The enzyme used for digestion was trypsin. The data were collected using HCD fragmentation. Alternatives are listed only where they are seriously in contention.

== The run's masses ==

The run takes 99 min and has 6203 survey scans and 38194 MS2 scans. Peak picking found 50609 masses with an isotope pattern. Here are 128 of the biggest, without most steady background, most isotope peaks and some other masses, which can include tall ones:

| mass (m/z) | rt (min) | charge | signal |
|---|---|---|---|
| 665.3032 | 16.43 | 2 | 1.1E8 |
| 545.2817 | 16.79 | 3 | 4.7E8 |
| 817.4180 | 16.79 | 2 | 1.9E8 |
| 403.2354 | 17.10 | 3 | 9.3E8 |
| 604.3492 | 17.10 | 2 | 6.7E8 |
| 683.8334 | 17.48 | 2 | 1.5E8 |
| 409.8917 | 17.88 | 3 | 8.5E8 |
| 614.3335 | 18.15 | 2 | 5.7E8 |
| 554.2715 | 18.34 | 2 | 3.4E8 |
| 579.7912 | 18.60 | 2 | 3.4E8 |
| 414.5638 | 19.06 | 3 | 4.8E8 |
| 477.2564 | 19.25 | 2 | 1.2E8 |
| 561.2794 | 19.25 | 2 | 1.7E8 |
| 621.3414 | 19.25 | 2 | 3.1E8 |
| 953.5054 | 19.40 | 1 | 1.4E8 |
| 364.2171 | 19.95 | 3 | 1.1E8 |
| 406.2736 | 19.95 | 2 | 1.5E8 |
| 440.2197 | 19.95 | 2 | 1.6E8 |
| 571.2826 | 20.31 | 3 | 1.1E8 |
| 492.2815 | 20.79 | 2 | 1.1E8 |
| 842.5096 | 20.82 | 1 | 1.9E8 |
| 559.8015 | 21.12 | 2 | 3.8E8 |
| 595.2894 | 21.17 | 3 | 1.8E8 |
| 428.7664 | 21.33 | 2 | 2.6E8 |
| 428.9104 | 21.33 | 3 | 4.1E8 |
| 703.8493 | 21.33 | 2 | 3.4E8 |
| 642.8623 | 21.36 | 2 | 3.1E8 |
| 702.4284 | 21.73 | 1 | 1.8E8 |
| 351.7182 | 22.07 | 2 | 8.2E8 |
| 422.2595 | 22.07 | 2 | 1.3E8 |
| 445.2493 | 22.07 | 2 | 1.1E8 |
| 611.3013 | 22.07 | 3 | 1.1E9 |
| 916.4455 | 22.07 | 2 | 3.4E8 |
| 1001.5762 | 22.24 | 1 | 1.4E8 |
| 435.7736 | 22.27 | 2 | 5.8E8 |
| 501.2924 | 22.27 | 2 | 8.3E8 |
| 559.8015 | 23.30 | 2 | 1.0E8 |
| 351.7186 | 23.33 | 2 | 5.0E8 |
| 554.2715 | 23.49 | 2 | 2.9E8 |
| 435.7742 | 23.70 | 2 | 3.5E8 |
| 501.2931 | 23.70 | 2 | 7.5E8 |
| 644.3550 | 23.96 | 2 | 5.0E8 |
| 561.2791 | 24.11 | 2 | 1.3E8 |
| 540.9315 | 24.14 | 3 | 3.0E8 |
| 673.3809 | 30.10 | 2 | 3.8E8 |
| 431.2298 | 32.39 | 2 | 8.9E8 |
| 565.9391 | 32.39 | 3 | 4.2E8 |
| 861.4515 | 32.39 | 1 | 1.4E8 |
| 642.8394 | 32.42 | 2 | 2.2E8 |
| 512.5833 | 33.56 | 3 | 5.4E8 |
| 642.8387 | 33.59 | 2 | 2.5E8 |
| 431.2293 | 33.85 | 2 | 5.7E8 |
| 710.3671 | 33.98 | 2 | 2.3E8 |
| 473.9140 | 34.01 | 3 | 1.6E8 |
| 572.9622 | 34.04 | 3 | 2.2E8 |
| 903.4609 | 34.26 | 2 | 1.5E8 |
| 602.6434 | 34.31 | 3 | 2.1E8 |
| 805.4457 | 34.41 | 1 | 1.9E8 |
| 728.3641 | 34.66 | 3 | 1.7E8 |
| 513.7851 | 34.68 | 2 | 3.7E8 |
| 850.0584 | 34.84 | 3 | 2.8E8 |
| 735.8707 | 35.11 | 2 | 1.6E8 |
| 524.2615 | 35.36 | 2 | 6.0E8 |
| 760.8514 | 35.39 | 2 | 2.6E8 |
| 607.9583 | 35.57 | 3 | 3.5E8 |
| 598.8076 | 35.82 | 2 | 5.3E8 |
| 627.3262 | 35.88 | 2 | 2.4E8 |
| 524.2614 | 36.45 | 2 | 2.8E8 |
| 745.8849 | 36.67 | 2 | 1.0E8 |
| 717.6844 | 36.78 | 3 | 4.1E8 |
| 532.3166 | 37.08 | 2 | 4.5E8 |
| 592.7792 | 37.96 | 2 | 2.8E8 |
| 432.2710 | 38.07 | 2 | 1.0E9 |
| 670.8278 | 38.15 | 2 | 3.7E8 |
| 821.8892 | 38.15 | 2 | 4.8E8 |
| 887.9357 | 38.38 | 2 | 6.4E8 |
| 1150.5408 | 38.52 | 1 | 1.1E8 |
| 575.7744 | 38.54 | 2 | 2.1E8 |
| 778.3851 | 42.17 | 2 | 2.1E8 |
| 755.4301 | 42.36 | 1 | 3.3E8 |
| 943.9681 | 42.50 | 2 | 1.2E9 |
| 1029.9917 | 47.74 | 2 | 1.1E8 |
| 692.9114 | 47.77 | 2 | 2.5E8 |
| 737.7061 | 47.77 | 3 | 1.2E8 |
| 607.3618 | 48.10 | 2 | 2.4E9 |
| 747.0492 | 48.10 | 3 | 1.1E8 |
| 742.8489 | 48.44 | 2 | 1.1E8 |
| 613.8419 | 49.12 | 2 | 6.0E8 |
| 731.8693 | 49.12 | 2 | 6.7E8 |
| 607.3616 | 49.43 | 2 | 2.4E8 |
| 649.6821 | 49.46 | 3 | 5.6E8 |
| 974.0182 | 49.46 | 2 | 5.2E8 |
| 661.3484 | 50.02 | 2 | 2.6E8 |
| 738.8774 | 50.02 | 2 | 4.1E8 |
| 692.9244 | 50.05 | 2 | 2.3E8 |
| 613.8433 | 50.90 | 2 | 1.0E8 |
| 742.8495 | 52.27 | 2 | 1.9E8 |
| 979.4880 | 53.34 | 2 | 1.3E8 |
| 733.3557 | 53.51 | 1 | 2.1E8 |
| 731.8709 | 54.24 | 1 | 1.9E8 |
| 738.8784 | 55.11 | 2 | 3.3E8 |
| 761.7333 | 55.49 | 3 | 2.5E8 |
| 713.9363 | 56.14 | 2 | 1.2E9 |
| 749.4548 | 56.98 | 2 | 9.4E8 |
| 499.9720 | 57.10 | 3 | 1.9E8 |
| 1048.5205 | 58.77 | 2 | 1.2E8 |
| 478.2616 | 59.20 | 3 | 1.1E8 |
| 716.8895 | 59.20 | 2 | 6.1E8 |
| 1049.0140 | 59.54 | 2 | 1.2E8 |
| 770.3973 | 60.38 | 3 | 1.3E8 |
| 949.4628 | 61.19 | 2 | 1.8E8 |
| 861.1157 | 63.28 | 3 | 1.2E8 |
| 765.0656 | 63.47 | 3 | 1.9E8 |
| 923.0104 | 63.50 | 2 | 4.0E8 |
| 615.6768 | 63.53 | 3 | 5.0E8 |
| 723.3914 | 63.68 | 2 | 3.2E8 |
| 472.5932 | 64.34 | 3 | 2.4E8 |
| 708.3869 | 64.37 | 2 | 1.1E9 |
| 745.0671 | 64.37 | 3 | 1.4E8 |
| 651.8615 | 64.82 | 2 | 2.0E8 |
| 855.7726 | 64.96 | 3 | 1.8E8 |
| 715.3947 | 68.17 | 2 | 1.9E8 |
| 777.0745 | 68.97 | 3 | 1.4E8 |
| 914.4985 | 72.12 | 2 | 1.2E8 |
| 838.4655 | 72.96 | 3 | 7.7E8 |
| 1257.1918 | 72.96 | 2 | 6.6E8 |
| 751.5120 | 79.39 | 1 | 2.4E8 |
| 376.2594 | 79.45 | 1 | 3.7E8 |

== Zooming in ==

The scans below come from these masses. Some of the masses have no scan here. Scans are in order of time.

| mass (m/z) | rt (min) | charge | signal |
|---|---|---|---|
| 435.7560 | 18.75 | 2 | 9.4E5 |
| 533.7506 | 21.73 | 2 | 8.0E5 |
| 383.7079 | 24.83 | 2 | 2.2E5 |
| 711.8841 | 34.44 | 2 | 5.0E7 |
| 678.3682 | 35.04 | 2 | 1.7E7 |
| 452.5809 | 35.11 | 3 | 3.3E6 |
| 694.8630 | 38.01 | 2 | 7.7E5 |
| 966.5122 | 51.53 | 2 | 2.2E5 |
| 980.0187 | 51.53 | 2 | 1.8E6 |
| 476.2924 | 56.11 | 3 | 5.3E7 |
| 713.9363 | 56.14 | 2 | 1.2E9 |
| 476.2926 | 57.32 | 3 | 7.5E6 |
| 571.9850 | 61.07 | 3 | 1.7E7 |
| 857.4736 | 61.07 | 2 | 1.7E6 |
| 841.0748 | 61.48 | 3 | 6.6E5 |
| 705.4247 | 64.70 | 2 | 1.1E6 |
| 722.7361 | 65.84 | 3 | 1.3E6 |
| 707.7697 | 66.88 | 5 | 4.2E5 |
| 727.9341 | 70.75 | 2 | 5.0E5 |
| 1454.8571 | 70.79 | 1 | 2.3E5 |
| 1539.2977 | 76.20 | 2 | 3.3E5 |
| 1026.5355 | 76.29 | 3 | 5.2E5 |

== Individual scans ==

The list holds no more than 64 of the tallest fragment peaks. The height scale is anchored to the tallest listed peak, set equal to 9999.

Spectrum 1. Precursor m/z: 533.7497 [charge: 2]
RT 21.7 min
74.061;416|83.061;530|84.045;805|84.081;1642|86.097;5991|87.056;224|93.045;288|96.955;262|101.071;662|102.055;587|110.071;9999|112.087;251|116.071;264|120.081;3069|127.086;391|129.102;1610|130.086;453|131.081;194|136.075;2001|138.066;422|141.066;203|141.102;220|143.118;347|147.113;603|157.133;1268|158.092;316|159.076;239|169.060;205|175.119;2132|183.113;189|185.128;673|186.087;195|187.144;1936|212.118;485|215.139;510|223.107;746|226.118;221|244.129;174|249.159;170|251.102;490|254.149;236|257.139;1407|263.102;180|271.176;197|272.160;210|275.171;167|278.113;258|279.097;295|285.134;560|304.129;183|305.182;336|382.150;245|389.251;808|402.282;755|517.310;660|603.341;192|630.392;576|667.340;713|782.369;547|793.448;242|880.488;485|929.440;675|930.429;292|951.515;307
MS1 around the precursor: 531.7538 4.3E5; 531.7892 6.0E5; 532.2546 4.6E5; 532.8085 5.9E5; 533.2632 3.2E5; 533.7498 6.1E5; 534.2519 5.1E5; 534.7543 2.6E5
Fragment matches: 175.119 [y1], 389.251 [y3], 667.340 [y5], 782.369 [y6], 929.440 [y7], 285.134 [b2], 158.092 [y1-NH3], 271.176 [y2-NH3], 244.129 [y4-NH3(2+)], 382.150 [b3-H2O], 257.139 [a2], 187.144 [internal TI-CO], 215.139 [internal TI], 251.102 [internal DY-CO], 263.102 [internal FD], 279.097 [internal DY], 74.061 [immonium T], 86.097 [immonium L/I], 110.071 [immonium H], 112.087 [immonium R-NH3], 120.081 [immonium F], 136.075 [immonium Y]
Best match: HFDYDTIR - secure, 99%
Further peaks fit a co-eluting peptide: LASYLDKVR (2+), giving 185.128 [b2], 272.160 [b3], 402.282 [y3], 517.310 [y4], 630.392 [y5], 880.488 [y7]

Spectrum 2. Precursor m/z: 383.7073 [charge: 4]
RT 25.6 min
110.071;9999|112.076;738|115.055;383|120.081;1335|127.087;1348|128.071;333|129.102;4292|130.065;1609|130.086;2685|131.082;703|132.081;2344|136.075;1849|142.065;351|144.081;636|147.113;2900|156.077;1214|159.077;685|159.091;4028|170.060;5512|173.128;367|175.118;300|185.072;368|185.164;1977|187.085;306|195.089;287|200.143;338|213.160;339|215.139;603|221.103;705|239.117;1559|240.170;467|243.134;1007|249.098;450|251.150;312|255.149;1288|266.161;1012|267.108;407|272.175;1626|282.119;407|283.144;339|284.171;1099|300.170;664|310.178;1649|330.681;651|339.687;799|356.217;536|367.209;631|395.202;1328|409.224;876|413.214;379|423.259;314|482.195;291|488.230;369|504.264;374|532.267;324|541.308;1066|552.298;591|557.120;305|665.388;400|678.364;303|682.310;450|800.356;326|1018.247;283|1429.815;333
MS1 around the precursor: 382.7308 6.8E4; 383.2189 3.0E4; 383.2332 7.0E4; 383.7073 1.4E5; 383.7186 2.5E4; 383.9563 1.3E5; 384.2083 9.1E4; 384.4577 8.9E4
Fragment matches: -
Best match: not identified

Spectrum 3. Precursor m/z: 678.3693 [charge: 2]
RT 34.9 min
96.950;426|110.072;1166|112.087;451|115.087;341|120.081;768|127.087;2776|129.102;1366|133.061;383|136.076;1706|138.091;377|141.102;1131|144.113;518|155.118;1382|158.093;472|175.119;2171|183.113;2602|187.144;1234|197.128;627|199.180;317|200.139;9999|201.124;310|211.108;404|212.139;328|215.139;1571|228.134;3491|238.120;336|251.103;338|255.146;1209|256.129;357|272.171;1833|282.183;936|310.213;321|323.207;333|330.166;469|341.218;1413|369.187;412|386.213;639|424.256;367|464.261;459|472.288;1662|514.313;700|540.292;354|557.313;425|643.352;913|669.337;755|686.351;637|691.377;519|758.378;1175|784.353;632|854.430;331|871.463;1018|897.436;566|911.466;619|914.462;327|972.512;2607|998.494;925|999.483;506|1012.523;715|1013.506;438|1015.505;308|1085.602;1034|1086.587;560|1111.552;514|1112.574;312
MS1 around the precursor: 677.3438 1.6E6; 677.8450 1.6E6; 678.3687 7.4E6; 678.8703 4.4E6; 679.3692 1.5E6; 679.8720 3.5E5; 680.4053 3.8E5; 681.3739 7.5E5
Fragment matches: 175.119 [y1], 272.171 [y2], 386.213 [y3], 557.313 [y4], 686.351 [y5], 914.462 [y7], 1015.505 [y8], 228.134 [b2], 341.218 [b3], 158.093 [y1-NH3], 255.146 [y2-NH3], 369.187 [y3-NH3], 540.292 [y4-NH3], 669.337 [y5-NH3], 784.353 [y6-NH3], 897.436 [y7-NH3], 998.494 [y8-NH3], 211.108 [b2-NH3], 323.207 [b3-H2O], 424.256 [b4-H2O], 200.139 [a2], 187.144 [internal LT-CO], 197.128 [internal LT-H2O], 215.139 [internal LT], 330.166 [internal TLD], 112.087 [immonium R-NH3]
Best match: NLLTLDEK[Carbamyl]NPR - probable, 85%

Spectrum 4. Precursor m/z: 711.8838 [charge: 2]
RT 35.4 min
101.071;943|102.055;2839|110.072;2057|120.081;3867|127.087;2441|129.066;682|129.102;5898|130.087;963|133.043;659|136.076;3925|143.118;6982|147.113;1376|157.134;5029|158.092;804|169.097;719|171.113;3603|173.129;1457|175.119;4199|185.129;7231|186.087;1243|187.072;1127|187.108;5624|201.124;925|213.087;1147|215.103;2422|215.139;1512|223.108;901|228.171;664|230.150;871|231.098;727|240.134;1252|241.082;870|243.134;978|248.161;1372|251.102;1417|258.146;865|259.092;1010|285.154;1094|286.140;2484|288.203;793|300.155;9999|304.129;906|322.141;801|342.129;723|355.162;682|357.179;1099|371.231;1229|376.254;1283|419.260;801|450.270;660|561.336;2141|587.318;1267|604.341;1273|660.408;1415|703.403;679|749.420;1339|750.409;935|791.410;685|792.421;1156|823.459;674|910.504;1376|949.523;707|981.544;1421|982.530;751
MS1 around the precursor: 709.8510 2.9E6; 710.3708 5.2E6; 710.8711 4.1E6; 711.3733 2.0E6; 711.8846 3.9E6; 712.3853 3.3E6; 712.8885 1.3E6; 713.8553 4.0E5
Fragment matches: -
Best match: none found

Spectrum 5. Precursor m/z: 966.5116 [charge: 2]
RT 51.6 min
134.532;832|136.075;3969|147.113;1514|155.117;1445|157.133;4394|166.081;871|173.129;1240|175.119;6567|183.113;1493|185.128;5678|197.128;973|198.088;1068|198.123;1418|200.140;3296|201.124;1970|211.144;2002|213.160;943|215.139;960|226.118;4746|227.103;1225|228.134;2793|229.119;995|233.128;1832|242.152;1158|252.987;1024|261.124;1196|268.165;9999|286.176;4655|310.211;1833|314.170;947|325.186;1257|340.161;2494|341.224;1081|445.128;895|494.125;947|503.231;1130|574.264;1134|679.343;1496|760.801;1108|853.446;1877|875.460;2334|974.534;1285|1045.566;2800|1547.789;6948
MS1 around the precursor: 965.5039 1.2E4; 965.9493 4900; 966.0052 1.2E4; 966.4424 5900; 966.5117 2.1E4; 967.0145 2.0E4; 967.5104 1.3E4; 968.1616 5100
Fragment matches: 175.119 [y1], 875.460 [y8], 974.534 [y9], 1045.566 [y10], 1547.789 [y14], 185.128 [b2], 286.176 [b3], 268.165 [b3-H2O], 157.133 [a2], 173.129 [internal TV-CO], 183.113 [internal TV-H2O], 197.128 [internal VP], 198.123 [internal PQ-CO], 200.140 [internal AK], 201.124 [internal TV], 215.139 [internal LT], 226.118 [internal PQ], 229.119 [internal LN[Deamidated]], 242.152 [internal AVA], 325.186 [internal VPQ], 340.161 [internal PQN], 574.264 [internal PQNYA], 136.075 [immonium Y]
Best match: ALTVPQNYAVAAKSLN[Deamidated]DR - uncertain, 50%

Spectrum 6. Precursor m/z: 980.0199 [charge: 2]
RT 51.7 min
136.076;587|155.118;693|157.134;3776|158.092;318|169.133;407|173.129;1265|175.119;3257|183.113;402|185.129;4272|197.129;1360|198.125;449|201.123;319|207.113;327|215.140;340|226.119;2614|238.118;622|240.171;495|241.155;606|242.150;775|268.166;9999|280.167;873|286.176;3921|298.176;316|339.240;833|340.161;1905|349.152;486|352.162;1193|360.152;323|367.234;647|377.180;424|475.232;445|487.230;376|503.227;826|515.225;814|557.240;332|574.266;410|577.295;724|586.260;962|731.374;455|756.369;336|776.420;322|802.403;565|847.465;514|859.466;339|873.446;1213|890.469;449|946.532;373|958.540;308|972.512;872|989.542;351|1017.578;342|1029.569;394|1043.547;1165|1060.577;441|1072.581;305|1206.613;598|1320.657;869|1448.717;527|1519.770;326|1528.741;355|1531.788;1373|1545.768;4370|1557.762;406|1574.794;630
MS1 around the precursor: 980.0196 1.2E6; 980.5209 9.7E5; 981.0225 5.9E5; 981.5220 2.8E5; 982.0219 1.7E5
Fragment matches: -
Best match: not identified

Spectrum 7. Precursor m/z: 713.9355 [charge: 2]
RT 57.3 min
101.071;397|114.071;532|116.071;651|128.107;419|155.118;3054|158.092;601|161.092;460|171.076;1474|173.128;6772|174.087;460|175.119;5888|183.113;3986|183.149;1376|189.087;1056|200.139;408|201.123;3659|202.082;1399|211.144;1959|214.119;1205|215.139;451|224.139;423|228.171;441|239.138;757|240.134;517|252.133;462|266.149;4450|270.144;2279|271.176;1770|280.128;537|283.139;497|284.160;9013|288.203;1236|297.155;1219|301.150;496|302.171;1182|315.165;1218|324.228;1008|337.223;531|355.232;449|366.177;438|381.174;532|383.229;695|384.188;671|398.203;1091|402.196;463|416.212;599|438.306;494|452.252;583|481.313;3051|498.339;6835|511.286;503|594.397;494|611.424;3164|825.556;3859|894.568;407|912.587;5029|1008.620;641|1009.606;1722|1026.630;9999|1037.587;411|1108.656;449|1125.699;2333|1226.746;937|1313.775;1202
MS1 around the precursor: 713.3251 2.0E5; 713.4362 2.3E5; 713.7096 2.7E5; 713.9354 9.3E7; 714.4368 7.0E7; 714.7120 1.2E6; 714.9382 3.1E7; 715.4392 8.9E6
Fragment matches: 175.119 [y1], 288.203 [y2], 498.339 [y4], 611.424 [y5], 825.556 [y7], 912.587 [y8], 1026.630 [y9], 1125.699 [y10], 1226.746 [y11], 1313.775 [y12], 201.123 [b2], 302.171 [b3], 158.092 [y1-NH3], 271.176 [y2-NH3], 481.313 [y4-NH3], 594.397 [y5-NH3], 894.568 [y8-H2O], 1008.620 [y9-H2O], 1009.606 [y9-NH3], 183.113 [b2-H2O], 284.160 [b3-H2O], 383.229 [b4-H2O], 173.128 [a2], 161.092 [internal ST-CO], 171.076 [internal ST-H2O], 174.087 [internal NS-CO], 183.149 [internal LP-CO], 189.087 [internal ST], 202.082 [internal NS], 211.144 [internal LP], 214.119 [internal VN], 215.139 [internal LT], 283.139 [internal VNS-H2O], 297.155 [internal TVN-H2O], 301.150 [internal VNS], 315.165 [internal TVN], 324.228 [internal LPI], 402.196 [internal STVN], 416.212 [internal NSLT]
Best match: ISTVNSLTLPILR - secure, 99%

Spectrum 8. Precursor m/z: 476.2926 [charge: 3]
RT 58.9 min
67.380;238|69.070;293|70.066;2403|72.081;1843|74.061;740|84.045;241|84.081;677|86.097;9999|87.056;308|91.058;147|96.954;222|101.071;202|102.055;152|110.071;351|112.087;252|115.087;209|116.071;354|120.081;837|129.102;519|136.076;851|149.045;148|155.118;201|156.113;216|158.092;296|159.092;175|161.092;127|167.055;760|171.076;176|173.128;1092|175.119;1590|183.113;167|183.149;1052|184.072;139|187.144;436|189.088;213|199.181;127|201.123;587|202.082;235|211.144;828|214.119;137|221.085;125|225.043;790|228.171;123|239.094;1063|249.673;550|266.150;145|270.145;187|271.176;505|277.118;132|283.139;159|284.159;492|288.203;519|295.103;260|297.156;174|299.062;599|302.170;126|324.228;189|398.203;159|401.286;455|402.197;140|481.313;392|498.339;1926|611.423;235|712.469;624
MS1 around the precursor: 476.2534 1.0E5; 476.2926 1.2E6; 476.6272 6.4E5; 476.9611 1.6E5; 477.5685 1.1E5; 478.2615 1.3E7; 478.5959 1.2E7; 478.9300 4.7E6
The same neutral mass as scan 7, at another charge, but 2 min later. Recurring here: that scan's b2, b3, y1, y2, y4 and y5.
Fragment matches: 175.119 [y1], 288.203 [y2], 401.286 [y3], 498.339 [y4], 249.673 [y4(2+)], 611.423 [y5], 712.469 [y6], 201.123 [b2], 302.170 [b3], 158.092 [y1-NH3], 271.176 [y2-NH3], 481.313 [y4-NH3], 183.113 [b2-H2O], 284.159 [b3-H2O], 173.128 [a2], 161.092 [internal ST-CO], 171.076 [internal ST-H2O], 183.149 [internal LP-CO], 184.072 [internal NS-H2O], 189.088 [internal ST], 202.082 [internal NS], 211.144 [internal LP], 214.119 [internal VN], 324.228 [internal LPI], 402.197 [internal STVN], 70.066 [immonium P], 72.081 [immonium V], 74.061 [immonium T], 86.097 [immonium L/I], 87.056 [immonium N], 112.087 [immonium R-NH3]
Best match: ISTVNSLTLPILR - secure, 99%

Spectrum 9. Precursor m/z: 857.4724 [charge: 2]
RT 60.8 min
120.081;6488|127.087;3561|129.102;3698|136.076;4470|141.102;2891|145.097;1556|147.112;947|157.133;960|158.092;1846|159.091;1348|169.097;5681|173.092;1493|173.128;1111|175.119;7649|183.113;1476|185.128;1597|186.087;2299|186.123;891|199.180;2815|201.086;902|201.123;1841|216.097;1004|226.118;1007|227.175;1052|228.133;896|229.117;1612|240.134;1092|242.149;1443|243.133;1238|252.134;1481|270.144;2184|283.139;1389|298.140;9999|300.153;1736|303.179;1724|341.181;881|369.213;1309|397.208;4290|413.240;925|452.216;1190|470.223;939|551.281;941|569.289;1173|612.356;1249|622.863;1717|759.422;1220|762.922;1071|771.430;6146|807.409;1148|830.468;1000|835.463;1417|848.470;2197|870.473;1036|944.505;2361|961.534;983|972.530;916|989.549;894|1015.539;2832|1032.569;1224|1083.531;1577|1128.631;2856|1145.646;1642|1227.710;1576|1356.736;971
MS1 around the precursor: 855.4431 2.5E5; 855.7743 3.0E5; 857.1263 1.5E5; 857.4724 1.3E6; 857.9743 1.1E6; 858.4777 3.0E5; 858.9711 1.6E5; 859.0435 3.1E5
Fragment matches: 175.119 [y1], 303.179 [y2], 961.534 [y8], 1032.569 [y9], 1145.646 [y10], 622.863 [y11(2+)], 771.430 [y14(2+)], 173.092 [b2], 270.144 [b3], 341.181 [b4], 470.223 [b5], 569.289 [b6], 158.092 [y1-NH3], 612.356 [y5-NH3], 759.422 [y6-NH3], 830.468 [y7-NH3], 944.505 [y8-NH3], 1015.539 [y9-NH3], 1128.631 [y10-NH3], 1356.736 [y12-NH3], 762.922 [y14-NH3(2+)], 252.134 [b3-H2O], 452.216 [b5-H2O], 551.281 [b6-H2O], 145.097 [a2], 242.149 [a3], 848.470 [prec-H2O(2+)], 141.102 [internal PA-CO], 157.133 [internal LA-CO], 169.097 [internal PA], 185.128 [internal LA], 186.087 [internal AN], 201.086 [internal AE], 201.123 [internal EV-CO], 229.117 [internal EV], 298.140 [internal PAE], 300.153 [internal AEV], 397.208 [internal PAEV], 413.240 [internal AEVL], 120.081 [immonium F]
Best match: ATPAEVLANAFGLRQR - secure, 99%

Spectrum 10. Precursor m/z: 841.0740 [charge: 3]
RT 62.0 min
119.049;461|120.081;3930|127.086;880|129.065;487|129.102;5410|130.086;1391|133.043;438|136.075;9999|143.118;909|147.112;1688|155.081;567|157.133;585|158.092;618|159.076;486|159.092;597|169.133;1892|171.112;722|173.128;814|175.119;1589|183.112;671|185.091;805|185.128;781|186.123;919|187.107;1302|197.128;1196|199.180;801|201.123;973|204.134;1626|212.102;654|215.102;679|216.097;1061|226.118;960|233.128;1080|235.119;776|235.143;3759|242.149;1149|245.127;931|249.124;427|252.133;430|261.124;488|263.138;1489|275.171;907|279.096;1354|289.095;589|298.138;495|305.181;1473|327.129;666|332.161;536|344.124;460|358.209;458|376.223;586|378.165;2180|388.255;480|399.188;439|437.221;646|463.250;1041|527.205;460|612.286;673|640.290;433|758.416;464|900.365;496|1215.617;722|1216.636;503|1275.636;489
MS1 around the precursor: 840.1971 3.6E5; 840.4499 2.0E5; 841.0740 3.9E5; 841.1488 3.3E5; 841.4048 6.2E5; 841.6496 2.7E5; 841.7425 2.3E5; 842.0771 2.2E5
Fragment matches: 147.112 [y1], 204.134 [y2], 305.181 [y3], 463.250 [y5], 1215.617 [y13], 263.138 [b2], 378.165 [b3], 129.102 [y1-H2O], 130.086 [y1-NH3], 186.123 [y2-H2O], 187.107 [y2-NH3], 358.209 [y4-H2O], 245.127 [b2-H2O], 235.143 [a2], 127.086 [internal PG-CO], 155.081 [internal PG], 157.133 [internal AL-CO], 159.076 [internal SA], 173.128 [internal VT-CO], 183.112 [internal VT-H2O], 185.128 [internal AL], 201.123 [internal VT], 212.102 [internal PGG], 215.102 [internal DV], 235.119 [internal HP], 249.124 [internal TF], 279.096 [internal YD], 327.129 [internal PGGD], 527.205 [internal PGGDEA], 120.081 [immonium F], 136.075 [immonium Y]
Best match: VYDVTTFLDDHPGGDEALLSATGK - probable, 90%

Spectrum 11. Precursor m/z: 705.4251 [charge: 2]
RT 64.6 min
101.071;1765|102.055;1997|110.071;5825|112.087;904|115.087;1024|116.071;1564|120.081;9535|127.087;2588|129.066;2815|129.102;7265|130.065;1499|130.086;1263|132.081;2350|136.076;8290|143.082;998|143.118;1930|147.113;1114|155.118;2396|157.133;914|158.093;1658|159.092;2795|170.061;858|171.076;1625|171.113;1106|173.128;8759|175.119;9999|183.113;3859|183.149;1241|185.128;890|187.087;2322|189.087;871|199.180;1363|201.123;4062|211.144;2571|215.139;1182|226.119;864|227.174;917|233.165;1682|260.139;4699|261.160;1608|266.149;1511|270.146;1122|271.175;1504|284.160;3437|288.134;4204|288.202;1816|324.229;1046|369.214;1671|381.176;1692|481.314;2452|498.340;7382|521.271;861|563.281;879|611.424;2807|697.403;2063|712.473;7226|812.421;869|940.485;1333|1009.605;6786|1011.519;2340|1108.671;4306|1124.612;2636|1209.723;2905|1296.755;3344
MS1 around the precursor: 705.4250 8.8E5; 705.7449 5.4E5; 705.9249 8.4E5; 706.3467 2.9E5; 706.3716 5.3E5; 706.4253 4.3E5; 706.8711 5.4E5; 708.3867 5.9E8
Compared with scan 8, the neutral mass is about 17.02 Da lighter. Recurring here: that scan's b2, y1, y2, y4, y5 and y6.
Fragment matches: 175.119 [y1], 288.202 [y2], 498.340 [y4], 611.424 [y5], 712.473 [y6], 1009.605 [y9], 1108.671 [y10], 1209.723 [y11], 1296.755 [y12], 201.123 [b2], 158.093 [y1-NH3], 271.175 [y2-NH3], 481.314 [y4-NH3], 183.113 [b2-H2O], 284.160 [b3-H2O], 173.128 [a2], 171.076 [internal ST-H2O], 183.149 [internal LP-CO], 189.087 [internal ST], 199.180 [internal IL-CO], 211.144 [internal LP], 215.139 [internal LT], 227.174 [internal IL], 324.229 [internal LPI], 112.087 [immonium R-NH3]
Best match: ISTVN[Ammonia-loss]SLTLPILR - favoured, 70%

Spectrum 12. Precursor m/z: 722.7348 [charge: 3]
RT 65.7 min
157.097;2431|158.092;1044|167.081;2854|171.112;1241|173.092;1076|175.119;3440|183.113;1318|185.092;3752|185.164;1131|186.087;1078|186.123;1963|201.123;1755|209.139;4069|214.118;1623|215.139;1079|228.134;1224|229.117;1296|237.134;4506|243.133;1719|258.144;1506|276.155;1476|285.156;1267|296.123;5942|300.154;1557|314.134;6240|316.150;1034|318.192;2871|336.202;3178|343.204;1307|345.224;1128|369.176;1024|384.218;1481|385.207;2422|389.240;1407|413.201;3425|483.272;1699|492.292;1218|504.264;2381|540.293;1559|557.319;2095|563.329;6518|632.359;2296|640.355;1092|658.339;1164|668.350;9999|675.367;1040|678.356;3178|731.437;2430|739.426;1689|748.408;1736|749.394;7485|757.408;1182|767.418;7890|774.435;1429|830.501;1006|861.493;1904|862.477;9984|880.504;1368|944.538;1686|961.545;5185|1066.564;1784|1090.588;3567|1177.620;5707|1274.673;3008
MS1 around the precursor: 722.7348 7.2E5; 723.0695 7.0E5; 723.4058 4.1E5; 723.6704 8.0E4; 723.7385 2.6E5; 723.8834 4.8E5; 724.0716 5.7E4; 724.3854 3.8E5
Fragment matches: -
Best match: no peptide assigned

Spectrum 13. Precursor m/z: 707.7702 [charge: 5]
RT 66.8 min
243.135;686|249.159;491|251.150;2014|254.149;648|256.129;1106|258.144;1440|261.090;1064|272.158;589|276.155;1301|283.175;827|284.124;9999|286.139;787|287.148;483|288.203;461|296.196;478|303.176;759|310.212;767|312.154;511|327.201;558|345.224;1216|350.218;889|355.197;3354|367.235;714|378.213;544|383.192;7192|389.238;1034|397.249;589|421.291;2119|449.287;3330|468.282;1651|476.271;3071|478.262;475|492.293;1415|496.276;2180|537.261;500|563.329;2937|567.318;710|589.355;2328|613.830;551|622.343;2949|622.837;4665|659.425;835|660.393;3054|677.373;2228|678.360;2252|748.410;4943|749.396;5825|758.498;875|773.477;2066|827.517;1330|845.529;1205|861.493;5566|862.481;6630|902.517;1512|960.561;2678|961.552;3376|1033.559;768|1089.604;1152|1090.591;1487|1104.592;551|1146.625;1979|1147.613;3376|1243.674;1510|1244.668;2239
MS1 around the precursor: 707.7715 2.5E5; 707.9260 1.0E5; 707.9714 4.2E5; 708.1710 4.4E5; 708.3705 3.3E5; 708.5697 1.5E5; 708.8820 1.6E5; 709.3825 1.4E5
Fragment matches: 276.155 [y2], 389.238 [y3], 476.271 [y4], 589.355 [y5], 660.393 [y6], 773.477 [y7], 902.517 [y8], 1033.559 [y9], 1104.592 [y10], 449.287 [b4], 659.425 [b6], 758.498 [b7], 845.529 [b8], 258.144 [y2-H2O], 827.517 [b8-H2O], 421.291 [a4]
Best match: VVLHPIVSPPSEFDHEKGDALYAMELALSLEK - probable, 90%

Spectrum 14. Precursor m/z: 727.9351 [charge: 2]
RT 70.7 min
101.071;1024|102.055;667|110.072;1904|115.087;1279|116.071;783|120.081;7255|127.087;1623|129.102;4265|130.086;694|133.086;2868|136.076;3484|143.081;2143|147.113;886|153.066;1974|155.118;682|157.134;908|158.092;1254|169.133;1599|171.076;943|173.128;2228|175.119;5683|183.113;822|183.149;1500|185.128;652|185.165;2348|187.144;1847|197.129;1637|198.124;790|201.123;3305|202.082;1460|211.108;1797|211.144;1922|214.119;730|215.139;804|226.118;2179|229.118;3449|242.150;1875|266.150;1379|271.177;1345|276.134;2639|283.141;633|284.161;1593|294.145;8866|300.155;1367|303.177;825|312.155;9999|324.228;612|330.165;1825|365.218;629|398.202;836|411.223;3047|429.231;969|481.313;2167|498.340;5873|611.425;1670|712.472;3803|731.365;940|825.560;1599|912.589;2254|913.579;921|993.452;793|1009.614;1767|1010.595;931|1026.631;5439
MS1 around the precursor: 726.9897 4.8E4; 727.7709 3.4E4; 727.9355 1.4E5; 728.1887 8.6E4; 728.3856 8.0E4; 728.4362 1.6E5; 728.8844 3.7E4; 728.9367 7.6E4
Against scan 7, this peptide measures about 28.00 Da heavier. Shared peaks include scan 7's y1, y4, y5, y7, y8 and y9. Shifted by that mass: scan 7's b2 to 229.118, b3 to 330.165.
Fragment matches: 175.119 [y1], 498.340 [y4], 611.425 [y5], 712.472 [y6], 825.560 [y7], 912.589 [y8], 1026.631 [y9], 229.118 [b2], 330.165 [b3], 429.231 [b4], 158.092 [y1-NH3], 271.177 [y2-NH3], 481.313 [y4-NH3], 1009.614 [y9-NH3], 211.108 [b2-H2O], 312.155 [b3-H2O], 411.223 [b4-H2O], 201.123 [a2], 183.149 [internal LP-CO], 187.144 [internal LT-CO], 197.129 [internal LT-H2O], 202.082 [internal NS], 211.144 [internal LP], 214.119 [internal VN], 215.139 [internal LT], 324.228 [internal LPI]
Best match: [Formyl]-ISTVNSLTLPILR - probable, 85%

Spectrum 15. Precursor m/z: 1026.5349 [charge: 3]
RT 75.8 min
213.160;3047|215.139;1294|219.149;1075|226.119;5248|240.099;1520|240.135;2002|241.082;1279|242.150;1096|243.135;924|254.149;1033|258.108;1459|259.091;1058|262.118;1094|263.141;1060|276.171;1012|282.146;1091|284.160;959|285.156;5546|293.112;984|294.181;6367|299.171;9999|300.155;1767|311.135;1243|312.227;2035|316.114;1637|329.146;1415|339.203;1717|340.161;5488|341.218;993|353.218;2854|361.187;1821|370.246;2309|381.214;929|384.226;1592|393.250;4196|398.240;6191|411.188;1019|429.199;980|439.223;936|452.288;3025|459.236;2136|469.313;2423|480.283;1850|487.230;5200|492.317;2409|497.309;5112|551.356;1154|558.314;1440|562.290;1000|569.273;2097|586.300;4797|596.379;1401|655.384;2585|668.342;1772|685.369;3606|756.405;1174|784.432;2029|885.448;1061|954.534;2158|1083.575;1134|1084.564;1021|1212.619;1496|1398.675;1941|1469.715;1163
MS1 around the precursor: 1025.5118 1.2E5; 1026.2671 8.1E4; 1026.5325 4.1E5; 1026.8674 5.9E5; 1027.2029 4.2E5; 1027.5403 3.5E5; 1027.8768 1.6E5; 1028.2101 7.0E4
Fragment matches: 294.181 [y2], 393.250 [y3], 492.317 [y4], 655.384 [y5], 784.432 [y6], 954.534 [y8], 1083.575 [y9], 1212.619 [y10], 1398.675 [y12], 1469.715 [y13], 299.171 [b3], 398.240 [b4], 497.309 [b5], 596.379 [b6], 276.171 [y2-H2O], 282.146 [b3-NH3], 381.214 [b4-NH3], 480.283 [b5-NH3], 370.246 [a4], 469.313 [a5], 240.099 [internal AGE-H2O], 258.108 [internal AGE], 300.155 [internal VAE], 311.135 [internal AEQ-H2O], 312.227 [internal LVV], 316.114 [internal GEE], 329.146 [internal AEQ], 340.161 [internal PQN], 341.218 [internal QLV], 361.187 [internal NFV], 429.199 [internal EEGL], 487.230 [internal PQNF], 586.300 [internal PQNFV], 685.369 [internal PQNFVV]
Best match: GQLVVVPQNFVVAEQAGEEEGLEYVVFK - secure, 99%

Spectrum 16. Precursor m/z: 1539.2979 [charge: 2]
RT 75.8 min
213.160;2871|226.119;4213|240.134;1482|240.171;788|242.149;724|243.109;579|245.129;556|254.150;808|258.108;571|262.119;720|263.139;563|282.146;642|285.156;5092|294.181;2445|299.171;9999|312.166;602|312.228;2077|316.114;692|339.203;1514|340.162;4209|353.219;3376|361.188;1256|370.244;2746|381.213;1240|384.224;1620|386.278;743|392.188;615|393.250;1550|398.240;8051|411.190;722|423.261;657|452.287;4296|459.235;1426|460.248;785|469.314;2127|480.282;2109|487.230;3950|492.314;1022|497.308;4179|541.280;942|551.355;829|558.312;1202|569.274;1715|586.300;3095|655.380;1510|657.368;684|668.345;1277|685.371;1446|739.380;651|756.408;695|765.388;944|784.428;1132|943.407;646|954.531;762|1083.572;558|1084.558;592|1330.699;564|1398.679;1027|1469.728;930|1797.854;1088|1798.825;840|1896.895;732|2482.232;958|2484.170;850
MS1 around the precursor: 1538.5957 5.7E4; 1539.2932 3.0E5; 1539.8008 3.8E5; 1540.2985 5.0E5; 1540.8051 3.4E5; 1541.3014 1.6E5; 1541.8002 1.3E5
Same neutral mass as scan 15, at another charge and at about the same time. Shared peaks include that scan's y3, y4, y5, y6, y8, y9, y12 and y13.
Fragment matches: 294.181 [y2], 393.250 [y3], 492.314 [y4], 655.380 [y5], 784.428 [y6], 954.531 [y8], 1083.572 [y9], 1398.679 [y12], 1469.728 [y13], 1797.854 [y16], 2482.232 [y22], 299.171 [b3], 398.240 [b4], 497.308 [b5], 282.146 [b3-NH3], 381.213 [b4-NH3], 480.282 [b5-NH3], 370.244 [a4], 469.314 [a5], 258.108 [internal AGE], 312.228 [internal LVV], 316.114 [internal GEE], 340.162 [internal PQN], 361.188 [internal NFV], 487.230 [internal PQNF], 586.300 [internal PQNFV], 685.371 [internal PQNFVV]
Best match: GQLVVVPQNFVVAEQAGEEEGLEYVVFK - secure, 99%

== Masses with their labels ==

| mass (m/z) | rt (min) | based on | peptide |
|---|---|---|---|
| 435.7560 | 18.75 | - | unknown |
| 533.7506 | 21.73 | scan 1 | HFDYDTIR |
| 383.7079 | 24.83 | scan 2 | unknown |
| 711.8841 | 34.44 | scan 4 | unknown |
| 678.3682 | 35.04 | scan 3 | NLLTLDEK[Carbamyl]NPR |
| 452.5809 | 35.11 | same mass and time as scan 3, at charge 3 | NLLTLDEK[Carbamyl]NPR |
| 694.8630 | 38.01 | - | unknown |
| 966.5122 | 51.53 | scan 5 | ALTVPQNYAVAAKSLN[Deamidated]DR (uncertain) |
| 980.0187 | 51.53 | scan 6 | unknown |
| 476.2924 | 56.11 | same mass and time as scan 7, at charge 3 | ISTVNSLTLPILR |
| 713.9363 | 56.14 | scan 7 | ISTVNSLTLPILR |
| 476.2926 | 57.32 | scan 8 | ISTVNSLTLPILR |
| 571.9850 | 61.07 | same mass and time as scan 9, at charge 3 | ATPAEVLANAFGLRQR |
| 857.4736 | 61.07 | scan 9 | ATPAEVLANAFGLRQR |
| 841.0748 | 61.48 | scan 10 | VYDVTTFLDDHPGGDEALLSATGK |
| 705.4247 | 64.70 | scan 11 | ISTVN[Ammonia-loss]SLTLPILR (uncertain) |
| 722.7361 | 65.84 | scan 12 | unknown |
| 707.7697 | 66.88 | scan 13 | VVLHPIVSPPSEFDHEKGDALYAMELALSLEK |
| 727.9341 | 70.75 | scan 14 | [Formyl]-ISTVNSLTLPILR |
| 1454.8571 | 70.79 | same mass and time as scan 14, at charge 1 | [Formyl]-ISTVNSLTLPILR |
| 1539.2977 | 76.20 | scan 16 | GQLVVVPQNFVVAEQAGEEEGLEYVVFK |
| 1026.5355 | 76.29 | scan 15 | GQLVVVPQNFVVAEQAGEEEGLEYVVFK |